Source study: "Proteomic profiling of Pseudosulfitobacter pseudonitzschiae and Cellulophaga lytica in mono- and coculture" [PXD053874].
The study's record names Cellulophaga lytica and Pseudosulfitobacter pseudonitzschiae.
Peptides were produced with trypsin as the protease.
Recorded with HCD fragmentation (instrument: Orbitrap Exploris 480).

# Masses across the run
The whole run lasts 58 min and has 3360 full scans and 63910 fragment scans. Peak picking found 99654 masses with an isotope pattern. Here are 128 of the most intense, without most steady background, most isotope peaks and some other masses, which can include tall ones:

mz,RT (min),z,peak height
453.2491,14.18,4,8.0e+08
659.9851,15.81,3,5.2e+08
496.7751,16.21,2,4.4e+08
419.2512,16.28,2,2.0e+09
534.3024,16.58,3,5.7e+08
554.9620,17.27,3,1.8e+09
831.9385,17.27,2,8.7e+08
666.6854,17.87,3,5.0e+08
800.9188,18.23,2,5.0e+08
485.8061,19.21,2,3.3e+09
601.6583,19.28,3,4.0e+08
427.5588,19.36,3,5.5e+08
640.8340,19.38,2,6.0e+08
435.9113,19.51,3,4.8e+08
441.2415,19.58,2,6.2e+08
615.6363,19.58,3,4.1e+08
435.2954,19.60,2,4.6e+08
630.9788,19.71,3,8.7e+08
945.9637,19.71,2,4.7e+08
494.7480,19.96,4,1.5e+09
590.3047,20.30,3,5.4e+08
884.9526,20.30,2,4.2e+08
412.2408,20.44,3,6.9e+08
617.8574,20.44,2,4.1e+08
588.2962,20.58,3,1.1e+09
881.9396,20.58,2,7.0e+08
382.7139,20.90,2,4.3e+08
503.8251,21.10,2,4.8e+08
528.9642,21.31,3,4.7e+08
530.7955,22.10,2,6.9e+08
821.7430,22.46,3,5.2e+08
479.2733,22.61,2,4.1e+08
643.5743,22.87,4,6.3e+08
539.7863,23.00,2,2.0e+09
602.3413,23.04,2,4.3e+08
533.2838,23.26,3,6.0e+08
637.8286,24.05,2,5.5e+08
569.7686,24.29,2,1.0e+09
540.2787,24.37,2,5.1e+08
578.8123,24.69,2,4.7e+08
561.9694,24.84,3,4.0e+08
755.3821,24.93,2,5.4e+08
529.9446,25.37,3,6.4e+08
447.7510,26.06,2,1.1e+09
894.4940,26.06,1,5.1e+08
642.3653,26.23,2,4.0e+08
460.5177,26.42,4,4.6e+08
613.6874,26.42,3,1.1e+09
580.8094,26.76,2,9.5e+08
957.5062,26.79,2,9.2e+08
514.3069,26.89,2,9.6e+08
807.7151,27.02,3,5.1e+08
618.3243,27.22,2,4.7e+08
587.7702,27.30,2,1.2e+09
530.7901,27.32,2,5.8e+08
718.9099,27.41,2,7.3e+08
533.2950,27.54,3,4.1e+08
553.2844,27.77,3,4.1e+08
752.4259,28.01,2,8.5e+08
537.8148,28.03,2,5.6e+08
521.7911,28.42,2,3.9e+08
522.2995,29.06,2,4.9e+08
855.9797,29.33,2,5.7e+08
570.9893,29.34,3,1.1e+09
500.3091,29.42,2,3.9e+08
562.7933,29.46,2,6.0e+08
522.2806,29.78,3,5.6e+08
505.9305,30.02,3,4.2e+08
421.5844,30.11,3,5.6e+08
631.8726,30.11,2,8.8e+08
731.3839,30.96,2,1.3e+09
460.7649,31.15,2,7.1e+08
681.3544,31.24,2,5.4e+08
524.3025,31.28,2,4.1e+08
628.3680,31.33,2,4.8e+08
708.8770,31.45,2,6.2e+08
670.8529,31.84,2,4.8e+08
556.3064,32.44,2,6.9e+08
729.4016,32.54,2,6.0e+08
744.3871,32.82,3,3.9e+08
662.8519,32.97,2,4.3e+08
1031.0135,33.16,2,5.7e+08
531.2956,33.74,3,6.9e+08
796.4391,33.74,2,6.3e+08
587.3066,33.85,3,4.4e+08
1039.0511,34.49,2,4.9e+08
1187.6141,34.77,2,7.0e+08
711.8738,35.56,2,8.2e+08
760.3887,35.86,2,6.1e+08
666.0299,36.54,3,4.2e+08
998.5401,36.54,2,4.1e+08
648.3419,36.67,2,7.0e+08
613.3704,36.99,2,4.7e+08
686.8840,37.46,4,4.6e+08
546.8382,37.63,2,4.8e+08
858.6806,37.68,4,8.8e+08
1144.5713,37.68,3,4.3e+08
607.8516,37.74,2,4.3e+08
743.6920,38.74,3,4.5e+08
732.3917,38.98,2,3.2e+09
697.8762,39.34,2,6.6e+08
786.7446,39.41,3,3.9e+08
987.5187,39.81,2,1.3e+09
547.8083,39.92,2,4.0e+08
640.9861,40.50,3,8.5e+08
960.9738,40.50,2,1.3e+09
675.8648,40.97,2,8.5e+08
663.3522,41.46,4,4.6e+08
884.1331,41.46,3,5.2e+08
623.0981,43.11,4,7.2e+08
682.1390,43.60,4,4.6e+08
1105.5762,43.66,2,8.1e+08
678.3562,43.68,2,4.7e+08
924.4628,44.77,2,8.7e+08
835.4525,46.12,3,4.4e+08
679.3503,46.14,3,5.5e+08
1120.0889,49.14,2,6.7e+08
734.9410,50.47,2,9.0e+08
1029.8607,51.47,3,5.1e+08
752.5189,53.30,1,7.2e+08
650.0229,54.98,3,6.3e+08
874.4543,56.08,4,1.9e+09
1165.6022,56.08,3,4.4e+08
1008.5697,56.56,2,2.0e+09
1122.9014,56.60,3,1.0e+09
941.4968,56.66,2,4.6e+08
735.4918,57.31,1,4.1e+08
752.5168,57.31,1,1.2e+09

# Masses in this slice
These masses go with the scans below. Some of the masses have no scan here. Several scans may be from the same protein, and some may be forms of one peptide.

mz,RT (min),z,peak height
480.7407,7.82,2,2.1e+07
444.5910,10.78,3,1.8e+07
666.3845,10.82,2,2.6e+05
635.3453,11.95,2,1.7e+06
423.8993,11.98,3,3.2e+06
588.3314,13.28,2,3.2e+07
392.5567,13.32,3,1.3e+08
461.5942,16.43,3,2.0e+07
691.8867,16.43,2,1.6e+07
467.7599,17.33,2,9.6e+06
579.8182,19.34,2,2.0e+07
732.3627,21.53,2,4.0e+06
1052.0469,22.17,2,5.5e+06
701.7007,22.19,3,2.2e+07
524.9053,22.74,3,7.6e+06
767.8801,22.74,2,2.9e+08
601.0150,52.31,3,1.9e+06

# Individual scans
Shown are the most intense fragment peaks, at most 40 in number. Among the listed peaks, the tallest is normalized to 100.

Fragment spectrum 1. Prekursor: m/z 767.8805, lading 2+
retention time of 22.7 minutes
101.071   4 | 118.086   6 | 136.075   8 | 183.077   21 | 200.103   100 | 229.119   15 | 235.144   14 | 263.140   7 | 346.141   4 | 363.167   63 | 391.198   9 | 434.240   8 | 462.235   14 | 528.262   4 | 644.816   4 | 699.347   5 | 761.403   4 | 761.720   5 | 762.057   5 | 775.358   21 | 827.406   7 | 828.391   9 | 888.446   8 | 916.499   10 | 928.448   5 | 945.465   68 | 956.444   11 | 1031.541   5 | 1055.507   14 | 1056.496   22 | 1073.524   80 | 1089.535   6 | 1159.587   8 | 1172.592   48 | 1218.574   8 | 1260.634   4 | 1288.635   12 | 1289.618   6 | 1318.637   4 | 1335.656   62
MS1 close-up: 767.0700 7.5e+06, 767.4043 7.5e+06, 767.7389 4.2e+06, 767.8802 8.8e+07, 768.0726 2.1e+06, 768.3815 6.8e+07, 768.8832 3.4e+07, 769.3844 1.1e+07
Fragment matches: Q immonium 101.07; y1 118.09; Y immonium 136.08; b2-NH3 183.08; b2 200.10; y2-H2O 229.12; int(YV-CO) 235.14; int(YV) 263.14; b3-NH3 346.14; b3 363.17; int(QYV) 391.20; a4 434.24; b4 462.24; y9-H2O++ 528.26; b11++ 644.82; y6 775.36; y7 888.45; b8 916.50; y8 945.47; y9-H2O 1055.51; y9-NH3 1056.50; y9 1073.52; b10 1159.59; y10 1172.59; a11 1260.63; b11 1288.64; y11-NH3 1318.64; y11 1335.66
Sequence: AQYVQGLRDQEEV, 99%

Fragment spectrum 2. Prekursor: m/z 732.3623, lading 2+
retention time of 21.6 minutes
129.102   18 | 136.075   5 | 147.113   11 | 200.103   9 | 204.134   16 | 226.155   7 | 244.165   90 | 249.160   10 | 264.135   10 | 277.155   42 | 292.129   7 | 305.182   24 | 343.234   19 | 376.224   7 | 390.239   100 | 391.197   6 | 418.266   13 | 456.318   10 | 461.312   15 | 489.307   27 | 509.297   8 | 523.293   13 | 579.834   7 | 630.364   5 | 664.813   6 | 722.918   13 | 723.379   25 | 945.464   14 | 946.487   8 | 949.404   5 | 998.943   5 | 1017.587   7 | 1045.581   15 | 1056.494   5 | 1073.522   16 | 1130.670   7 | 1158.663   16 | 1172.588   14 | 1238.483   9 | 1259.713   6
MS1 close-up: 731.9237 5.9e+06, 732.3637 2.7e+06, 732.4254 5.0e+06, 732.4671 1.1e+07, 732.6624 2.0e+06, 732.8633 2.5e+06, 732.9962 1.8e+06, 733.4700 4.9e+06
Compared with scan 1, the neutral mass is about 71.04 Da lighter. The peaks in common include scan 1's y8, y9 and y10. Moved by the same mass: scan 1's b3 to 292.13 (b2 here), b4 to 391.20 (b3 here).
Fragment matches: Y immonium 136.08; a2 264.14; b2 292.13; b3 391.20; b11-H2O++ 664.81; y8 945.46; y9-NH3 1056.49; y9 1073.52; y10 1172.59
Sequence: QYVQGLRDQEEV, 75%

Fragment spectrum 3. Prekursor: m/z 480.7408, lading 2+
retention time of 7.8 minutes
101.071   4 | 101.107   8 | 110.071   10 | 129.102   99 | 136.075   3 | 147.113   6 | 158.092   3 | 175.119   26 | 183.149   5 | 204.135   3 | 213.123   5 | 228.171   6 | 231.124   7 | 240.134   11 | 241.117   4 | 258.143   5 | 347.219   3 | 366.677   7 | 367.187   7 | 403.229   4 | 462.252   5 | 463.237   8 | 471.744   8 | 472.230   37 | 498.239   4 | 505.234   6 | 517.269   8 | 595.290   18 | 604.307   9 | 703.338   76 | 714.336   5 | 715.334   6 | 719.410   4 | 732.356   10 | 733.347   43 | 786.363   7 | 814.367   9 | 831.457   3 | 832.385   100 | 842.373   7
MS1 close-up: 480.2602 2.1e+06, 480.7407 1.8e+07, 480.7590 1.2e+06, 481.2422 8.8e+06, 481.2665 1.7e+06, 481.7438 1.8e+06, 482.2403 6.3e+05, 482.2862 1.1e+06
Fragment matches: a1 101.11; y1-NH3 158.09; y1 175.12; b2-H2O 240.13; b2-NH3 241.12; b2 258.14; y3 403.23; precursor-H2O++ 471.74; precursor-NH3++ 472.23; y4 517.27; y6 703.34; b7 786.36; y7-H2O 814.37; y7 832.39
Sequence: KEGENIDR, 99%

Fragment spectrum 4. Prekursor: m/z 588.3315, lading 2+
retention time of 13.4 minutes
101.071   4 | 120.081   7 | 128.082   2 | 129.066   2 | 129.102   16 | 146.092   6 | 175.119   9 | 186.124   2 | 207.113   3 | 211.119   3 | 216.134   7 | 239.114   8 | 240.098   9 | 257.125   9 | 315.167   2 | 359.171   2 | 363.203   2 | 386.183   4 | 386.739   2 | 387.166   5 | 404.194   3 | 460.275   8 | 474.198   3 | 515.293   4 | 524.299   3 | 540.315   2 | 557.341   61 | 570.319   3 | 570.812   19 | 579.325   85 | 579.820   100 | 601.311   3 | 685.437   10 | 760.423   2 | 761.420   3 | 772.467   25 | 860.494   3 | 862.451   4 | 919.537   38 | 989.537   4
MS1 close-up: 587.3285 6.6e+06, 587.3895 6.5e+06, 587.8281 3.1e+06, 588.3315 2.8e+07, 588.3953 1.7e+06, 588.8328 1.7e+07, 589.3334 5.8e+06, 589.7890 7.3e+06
Fragment matches: a1 101.07; F immonium 120.08; y1 175.12; int(SK) 216.13; b2-H2O 239.11; b2-NH3 240.10; b2 257.13; int(FSK) 363.20; b3-H2O 386.18; y7++ 386.74; b3-NH3 387.17; b3 404.19; y8++ 460.28; b4-NH3 474.20; y9-H2O++ 515.29; y9++ 524.30; y5-NH3 540.32; y5 557.34; precursor-H2O++ 579.33; precursor-NH3++ 579.82; b5-H2O 601.31; y6 685.44; y7 772.47; y8 919.54
Sequence: QQFSKPSVVR, 99%

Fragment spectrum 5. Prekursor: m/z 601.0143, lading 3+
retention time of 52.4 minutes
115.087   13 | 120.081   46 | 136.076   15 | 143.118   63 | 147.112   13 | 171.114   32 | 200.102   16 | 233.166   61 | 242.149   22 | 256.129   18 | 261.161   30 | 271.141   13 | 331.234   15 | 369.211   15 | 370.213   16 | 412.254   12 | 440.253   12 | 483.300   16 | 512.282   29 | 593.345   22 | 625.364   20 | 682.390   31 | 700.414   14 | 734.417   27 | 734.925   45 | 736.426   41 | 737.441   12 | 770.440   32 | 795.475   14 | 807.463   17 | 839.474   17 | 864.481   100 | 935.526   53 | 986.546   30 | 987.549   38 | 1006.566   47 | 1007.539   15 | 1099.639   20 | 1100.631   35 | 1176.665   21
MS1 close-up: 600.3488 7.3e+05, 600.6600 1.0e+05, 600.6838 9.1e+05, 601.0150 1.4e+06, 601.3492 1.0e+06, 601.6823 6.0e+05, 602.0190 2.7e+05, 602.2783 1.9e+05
Fragment matches: nothing assigned
Sequence: unidentified

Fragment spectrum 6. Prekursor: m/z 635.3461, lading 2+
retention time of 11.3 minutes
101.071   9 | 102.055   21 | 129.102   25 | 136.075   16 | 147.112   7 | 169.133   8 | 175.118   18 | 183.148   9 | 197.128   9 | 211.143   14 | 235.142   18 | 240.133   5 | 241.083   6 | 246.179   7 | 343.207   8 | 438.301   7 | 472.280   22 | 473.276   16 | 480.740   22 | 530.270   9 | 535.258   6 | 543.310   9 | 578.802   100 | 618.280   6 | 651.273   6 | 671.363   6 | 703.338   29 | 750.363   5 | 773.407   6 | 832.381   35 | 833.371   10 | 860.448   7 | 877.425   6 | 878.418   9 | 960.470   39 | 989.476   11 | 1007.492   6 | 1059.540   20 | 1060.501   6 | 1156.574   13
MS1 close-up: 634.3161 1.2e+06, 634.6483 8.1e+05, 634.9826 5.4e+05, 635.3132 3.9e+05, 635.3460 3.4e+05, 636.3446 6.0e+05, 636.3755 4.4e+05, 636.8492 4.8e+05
Compared with scan 3, this peptide measures about 309.21 Da heavier. Recurring here: scan 3's y1, y6 and y7.
Fragment matches: E immonium 102.06; int(PV-CO) 169.13; y1 175.12; a2 183.15; int(PV) 197.13; b2 211.14; b4 438.30; y8++ 480.74; y9++ 530.27; y10++ 578.80; y6 703.34; y7 832.38; y8 960.47; y9 1059.54; y10 1156.57
Sequence: IPVKEGENIDR, 99%

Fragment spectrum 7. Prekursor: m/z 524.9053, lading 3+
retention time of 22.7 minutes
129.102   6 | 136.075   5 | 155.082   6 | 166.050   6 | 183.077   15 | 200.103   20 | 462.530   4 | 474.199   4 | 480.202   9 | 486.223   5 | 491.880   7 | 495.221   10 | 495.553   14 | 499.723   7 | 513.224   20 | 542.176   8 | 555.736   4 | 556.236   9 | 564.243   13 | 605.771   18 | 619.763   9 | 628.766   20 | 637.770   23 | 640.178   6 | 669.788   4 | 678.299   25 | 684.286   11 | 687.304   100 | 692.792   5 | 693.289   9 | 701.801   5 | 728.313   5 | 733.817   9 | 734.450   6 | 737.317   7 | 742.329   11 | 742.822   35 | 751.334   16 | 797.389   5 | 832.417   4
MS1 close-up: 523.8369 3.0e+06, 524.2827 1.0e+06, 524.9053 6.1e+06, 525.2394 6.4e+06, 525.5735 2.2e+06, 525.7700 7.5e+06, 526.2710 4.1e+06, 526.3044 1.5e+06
Fragment matches: Y immonium 136.08; b2-NH3 183.08; b2 200.10; y4-H2O 486.22; y9++ 556.24; y10++ 605.77; y5-NH3 640.18; y11-H2O++ 678.30; y11++ 687.30; b12++ 728.31; y12-H2O++ 742.33; y12-NH3++ 742.82; y12++ 751.33
Sequence: AQYVQGLRDQEEV, carrying a calcium ion in place of two protons (+37.947 Da) at an undetermined site, 40%

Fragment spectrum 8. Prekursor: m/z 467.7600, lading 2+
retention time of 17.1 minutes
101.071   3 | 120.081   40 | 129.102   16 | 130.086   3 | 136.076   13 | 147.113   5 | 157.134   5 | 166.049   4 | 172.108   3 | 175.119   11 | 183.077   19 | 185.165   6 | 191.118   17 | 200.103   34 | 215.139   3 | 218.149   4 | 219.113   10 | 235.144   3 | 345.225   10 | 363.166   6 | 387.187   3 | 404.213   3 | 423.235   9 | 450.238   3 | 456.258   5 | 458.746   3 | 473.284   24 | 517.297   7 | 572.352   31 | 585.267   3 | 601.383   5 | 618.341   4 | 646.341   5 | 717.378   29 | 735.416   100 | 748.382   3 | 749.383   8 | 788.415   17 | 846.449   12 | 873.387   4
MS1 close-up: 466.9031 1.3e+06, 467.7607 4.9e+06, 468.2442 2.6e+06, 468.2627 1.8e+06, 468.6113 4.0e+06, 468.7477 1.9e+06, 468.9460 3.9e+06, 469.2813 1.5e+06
Compared with scan 1, the neutral mass is about 600.24 Da lighter. Shared peaks include scan 1's b2 and b3. Shifted by that mass: that scan's y6 to 175.12 (y1 here), y8 to 345.23 (y3 here), y9 to 473.28 (y4 here), y10 to 572.35 (y5 here), y11 to 735.42 (y6 here).
Fragment matches: Q immonium 101.07; Y immonium 136.08; a2 172.11; y1 175.12; b2-NH3 183.08; b2 200.10; y3 345.23; b3 363.17; y4-NH3 456.26; y4 473.28; y5 572.35; y6 735.42; y7-NH3 846.45
Sequence: AQYVQGLR, 99%

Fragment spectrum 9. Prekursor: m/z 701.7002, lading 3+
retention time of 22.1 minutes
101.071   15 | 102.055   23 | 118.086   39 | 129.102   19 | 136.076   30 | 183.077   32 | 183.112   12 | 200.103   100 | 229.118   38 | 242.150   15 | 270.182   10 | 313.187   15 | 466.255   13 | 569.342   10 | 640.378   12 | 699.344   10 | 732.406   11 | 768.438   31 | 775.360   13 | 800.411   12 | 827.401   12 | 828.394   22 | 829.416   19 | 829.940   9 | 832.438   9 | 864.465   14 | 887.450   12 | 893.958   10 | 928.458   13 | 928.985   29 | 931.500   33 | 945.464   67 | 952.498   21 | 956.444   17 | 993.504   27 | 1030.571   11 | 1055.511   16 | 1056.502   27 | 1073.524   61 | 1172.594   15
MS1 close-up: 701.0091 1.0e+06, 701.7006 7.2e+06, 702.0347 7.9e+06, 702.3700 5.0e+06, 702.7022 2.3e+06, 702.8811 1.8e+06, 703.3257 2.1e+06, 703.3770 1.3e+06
Against scan 1, this peptide measures about 568.33 Da heavier. The peaks in common include scan 1's b2, y1, y6, y8, y9 and y10. Moved by the same mass, divided by the ion's charge: scan 1's b3 to 931.50 (b8 here), b4 to 1030.57 (b9 here), b11++ to 928.99 (b16++ here).
Fragment matches: Q immonium 101.07; E immonium 102.06; y1 118.09; Y immonium 136.08; b2-NH3 183.08; b2 200.10; y2-H2O 229.12; int(QI) 242.15; b3 313.19; b8++ 466.26; b5 569.34; b6 640.38; b7 768.44; y6 775.36; b15++ 864.47; y15-NH3++ 887.45; b16++ 928.99; b8 931.50; y8 945.46; y16++ 952.50; b17++ 993.50; b9 1030.57; y9-H2O 1055.51; y9-NH3 1056.50; y9 1073.52; y10 1172.59
Sequence: AQIQKAQYVQGLRDQEEV, 99%

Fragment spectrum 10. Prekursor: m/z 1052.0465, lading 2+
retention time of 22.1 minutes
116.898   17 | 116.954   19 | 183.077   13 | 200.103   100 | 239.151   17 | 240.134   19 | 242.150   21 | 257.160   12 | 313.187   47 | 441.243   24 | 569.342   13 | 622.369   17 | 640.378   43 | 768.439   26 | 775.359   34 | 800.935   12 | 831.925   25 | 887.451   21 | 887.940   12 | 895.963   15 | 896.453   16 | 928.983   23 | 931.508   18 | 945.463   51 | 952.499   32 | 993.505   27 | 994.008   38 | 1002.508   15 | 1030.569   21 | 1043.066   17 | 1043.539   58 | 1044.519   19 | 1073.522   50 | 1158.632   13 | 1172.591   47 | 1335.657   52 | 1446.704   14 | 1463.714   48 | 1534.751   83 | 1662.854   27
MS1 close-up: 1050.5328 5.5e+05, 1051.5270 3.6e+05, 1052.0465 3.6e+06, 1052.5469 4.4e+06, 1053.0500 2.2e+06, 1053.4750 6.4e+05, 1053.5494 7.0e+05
The same neutral mass as scan 9, at another charge and at about the same time. The peaks in common include scan 9's b9, b16++, b17++, y6, y8, y9, y10 and y16++.
Fragment matches: b2-NH3 183.08; b2 200.10; int(QI) 242.15; int(QK) 257.16; b3 313.19; b4 441.24; b5 569.34; b6-H2O 622.37; b6 640.38; b7 768.44; y6 775.36; y14++ 831.93; y15++ 895.96; b16++ 928.98; b8 931.51; y8 945.46; y16++ 952.50; b17++ 993.51; b17++ isotope 994.01; b9 1030.57; precursor-NH3++ 1043.54; y9 1073.52; b10 1158.63; y10 1172.59; y11 1335.66; y12 1463.71; y13 1534.75; y14 1662.85
Sequence: AQIQKAQYVQGLRDQEEV, 99%

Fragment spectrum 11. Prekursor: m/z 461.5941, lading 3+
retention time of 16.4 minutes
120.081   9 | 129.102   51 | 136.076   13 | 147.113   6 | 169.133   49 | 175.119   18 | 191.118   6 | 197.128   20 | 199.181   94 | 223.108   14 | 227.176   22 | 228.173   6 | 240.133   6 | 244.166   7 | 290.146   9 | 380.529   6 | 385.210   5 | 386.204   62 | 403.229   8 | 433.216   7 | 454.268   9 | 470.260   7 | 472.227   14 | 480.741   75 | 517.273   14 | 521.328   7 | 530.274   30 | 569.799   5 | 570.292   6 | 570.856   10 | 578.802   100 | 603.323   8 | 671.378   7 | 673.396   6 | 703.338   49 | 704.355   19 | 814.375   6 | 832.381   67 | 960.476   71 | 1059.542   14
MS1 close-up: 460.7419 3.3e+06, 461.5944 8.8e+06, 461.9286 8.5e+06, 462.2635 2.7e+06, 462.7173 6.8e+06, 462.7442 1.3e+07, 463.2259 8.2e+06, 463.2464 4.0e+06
Compared with scan 6, this peptide measures about 113.08 Da heavier. The peaks in common include scan 6's y1, y6, y7, y8, y8++, y9, y9++ and y10++.
Fragment matches: int(PV-CO) 169.13; y1 175.12; int(PV) 197.13; a2 199.18; b2 227.18; int(VK) 228.17; y2 290.15; y3-NH3 386.20; y3 403.23; int(PVKE) 454.27; y8-NH3++ 472.23; y8++ 480.74; y4 517.27; y9++ 530.27; y10-H2O++ 569.80; y10-NH3++ 570.29; y10++ 578.80; y6 703.34; y7-H2O 814.38; y7 832.38; y8 960.48; y9 1059.54
Sequence: IIPVKEGENIDR, 99%

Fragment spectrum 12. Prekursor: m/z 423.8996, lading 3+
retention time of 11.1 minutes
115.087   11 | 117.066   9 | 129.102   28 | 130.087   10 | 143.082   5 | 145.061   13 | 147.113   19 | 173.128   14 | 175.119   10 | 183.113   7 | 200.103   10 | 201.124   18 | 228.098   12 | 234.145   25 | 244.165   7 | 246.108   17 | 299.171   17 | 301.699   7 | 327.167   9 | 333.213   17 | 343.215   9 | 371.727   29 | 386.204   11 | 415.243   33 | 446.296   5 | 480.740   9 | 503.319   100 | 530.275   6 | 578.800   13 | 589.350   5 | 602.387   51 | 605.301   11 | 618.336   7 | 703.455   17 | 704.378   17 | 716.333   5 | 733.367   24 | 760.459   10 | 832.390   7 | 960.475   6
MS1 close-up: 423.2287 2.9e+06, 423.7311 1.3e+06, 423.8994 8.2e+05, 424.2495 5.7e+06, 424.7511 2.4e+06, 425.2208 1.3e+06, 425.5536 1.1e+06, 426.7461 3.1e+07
The same neutral mass as scan 6, in a different charge state and at about the same time. Shared peaks include scan 6's y1, y7, y8, y8++, y9++ and y10++.
Fragment matches: y1 175.12; y3-NH3 386.20; y8++ 480.74; y9++ 530.28; y10++ 578.80; y7 832.39; y8 960.48
Sequence: IPVKEGENIDR, 90%

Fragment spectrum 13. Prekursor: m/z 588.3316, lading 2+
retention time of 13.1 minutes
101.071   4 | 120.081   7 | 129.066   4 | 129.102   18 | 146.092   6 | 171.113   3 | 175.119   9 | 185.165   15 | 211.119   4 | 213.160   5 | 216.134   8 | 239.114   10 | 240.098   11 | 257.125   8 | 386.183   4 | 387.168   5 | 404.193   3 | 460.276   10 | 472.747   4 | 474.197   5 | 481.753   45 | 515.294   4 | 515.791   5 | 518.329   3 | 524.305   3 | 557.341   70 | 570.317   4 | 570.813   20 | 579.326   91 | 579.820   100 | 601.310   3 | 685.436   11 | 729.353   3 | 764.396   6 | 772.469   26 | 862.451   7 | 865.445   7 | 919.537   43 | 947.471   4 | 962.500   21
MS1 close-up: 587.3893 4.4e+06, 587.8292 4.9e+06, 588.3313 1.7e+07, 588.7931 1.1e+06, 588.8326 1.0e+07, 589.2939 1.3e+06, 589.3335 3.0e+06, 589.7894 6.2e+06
Same precursor as scan 4 and at about the same time. Shared peaks include that scan's b3, y1, y5, y6, y7, y8, y8++ and y9++.
Fragment matches: a1 101.07; F immonium 120.08; y1 175.12; int(SK) 216.13; b2-H2O 239.11; b2-NH3 240.10; b2 257.13; b3-H2O 386.18; b3-NH3 387.17; b3 404.19; y8++ 460.28; b4-NH3 474.20; y9-H2O++ 515.29; y9-NH3++ 515.79; y9++ 524.31; y5 557.34; precursor-H2O++ 579.33; precursor-NH3++ 579.82; b5-H2O 601.31; y6 685.44; y7 772.47; y8 919.54
Sequence: QQFSKPSVVR, 99%
Another precursor seems to contribute: IVPTMDKGVSK/2 at m/z 587.83, with b2 213.16; y5 518.33; y7 764.40; y8 865.45; y9 962.50

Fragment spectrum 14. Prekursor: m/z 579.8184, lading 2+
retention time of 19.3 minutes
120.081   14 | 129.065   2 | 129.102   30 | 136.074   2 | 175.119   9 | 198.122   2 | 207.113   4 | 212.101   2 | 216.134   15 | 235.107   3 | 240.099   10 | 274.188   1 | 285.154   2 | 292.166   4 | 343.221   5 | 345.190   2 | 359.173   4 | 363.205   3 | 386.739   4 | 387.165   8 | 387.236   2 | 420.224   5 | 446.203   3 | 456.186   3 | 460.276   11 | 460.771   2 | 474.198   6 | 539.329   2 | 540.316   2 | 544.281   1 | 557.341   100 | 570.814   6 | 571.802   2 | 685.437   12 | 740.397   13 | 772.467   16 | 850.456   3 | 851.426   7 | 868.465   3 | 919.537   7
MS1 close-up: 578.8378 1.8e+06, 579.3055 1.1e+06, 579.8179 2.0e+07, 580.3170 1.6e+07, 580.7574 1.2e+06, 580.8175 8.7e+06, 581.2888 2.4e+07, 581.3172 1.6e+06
Compared with scan 4, the neutral mass is about 17.03 Da lighter. Shared peaks include that scan's y1, y5, y6, y7, y7++, y8 and y8++. Shifted by that mass: scan 4's b2 to 240.10, b3 to 387.17.
Fragment matches: F immonium 120.08; y1 175.12; int(SK-H2O) 198.12; int(FS-CO) 207.11; a2 212.10; int(SK) 216.13; int(FS) 235.11; b2 240.10; y2 274.19; y6++ 343.22; int(FSK-H2O) 345.19; a3 359.17; int(FSK) 363.21; y7++ 386.74; b3 387.17; a4 446.20; b4-H2O 456.19; y8++ 460.28; b4 474.20; y5-H2O 539.33; y5-NH3 540.32; y5 557.34; precursor-H2O++ 570.81; y6 685.44; y7 772.47; y8 919.54
Sequence: [Gln->pyro-Glu]-QQFSKPSVVR, 99%

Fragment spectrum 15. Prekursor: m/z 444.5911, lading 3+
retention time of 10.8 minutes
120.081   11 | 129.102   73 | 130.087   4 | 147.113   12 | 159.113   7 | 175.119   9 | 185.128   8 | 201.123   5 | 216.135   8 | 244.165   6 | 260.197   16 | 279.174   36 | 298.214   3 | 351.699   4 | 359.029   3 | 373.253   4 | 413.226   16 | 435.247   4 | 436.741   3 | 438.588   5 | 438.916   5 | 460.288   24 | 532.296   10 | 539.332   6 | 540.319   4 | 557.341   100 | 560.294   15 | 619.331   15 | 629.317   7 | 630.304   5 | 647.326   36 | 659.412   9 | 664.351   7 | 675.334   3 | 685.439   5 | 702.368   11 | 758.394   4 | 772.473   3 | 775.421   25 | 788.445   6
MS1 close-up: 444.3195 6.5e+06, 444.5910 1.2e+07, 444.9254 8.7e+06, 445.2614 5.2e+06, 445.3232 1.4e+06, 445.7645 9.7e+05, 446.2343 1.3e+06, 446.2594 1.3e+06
Compared with scan 13, this peptide measures about 156.10 Da heavier. The peaks in common include scan 13's y1, y5, y6 and y7. Moved by the same mass: that scan's b2 to 413.23 (b3 here), b3 to 560.29 (b4 here).
Fragment matches: F immonium 120.08; y1 175.12; int(SK) 216.14; y5++ 279.17; y3 373.25; b3 413.23; b7++ 436.74; precursor-H2O+++ 438.59; precursor-NH3+++ 438.92; y4 460.29; a4 532.30; y5-H2O 539.33; y5-NH3 540.32; y5 557.34; b4 560.29; a5 619.33; b5-H2O 629.32; b5-NH3 630.30; b5 647.33; y6 685.44; b6-NH3 758.39; y7 772.47; b6 775.42
Sequence: RQQFSKPSVVR, 99%

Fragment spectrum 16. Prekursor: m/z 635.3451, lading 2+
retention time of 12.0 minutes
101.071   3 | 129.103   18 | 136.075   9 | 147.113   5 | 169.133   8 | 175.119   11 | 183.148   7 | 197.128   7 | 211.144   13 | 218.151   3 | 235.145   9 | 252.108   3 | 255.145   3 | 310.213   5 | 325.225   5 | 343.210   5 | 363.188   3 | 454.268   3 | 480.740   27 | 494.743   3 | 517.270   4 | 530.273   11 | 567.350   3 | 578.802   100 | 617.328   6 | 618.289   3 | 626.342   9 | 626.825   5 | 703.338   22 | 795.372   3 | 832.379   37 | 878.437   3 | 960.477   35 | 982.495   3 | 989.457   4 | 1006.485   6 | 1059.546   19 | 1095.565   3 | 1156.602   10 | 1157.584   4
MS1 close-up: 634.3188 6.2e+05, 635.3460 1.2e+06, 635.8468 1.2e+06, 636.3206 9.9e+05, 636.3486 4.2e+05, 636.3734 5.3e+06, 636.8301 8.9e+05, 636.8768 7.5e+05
Same neutral mass as scan 12, in a different charge state. The peaks in common include that scan's y1, y7, y8, y8++, y9++ and y10++.
Fragment matches: int(PV-CO) 169.13; y1 175.12; a2 183.15; int(PV) 197.13; b2 211.14; b3 310.21; int(PVK) 325.23; int(PVKE) 454.27; y8++ 480.74; y4 517.27; y9++ 530.27; b5 567.35; y10++ 578.80; precursor-H2O++ 626.34; precursor-NH3++ 626.83; y6 703.34; y7 832.38; y8 960.48; y9 1059.55; b10 1095.57; y10 1156.60
Sequence: IPVKEGENIDR, 99%

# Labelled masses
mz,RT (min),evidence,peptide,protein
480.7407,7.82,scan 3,KEGENIDR,rpsU
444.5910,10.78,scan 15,RQQFSKPSVVR,rpsU
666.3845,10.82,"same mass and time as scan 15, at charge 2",RQQFSKPSVVR,rpsU
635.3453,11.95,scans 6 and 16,IPVKEGENIDR,rpsU
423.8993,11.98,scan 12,IPVKEGENIDR,rpsU
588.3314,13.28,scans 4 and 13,QQFSKPSVVR,rpsU
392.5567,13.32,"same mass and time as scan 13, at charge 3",QQFSKPSVVR,rpsU
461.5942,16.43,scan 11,IIPVKEGENIDR,rpsU
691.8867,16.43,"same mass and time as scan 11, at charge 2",IIPVKEGENIDR,rpsU
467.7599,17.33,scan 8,AQYVQGLR,rpsU
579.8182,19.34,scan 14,[Gln->pyro-Glu]-QQFSKPSVVR,rpsU
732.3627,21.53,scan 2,QYVQGLRDQEEV (uncertain),"rpsU, if the peptide is right"
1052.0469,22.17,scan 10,AQIQKAQYVQGLRDQEEV,rpsU
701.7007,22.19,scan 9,AQIQKAQYVQGLRDQEEV,rpsU
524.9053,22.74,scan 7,AQYVQGLRDQEEV with a calcium ion in place of two protons (+37.947 Da); the site is not settled (only a guess),"rpsU, if the peptide is right"
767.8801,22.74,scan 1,AQYVQGLRDQEEV,rpsU
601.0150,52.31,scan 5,unassigned,-

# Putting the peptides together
- Scans 1, 3, 4, 6, 8, 9, 10, 11, 12, 13, 14, 15 and 16: 8 peptides of Small ribosomal subunit protein bS21 (rpsU, F0RA40). These scans cover residues 3-14, 35-45 and 47-64 of its 64 residues. Scans 2 and 7 may belong here too.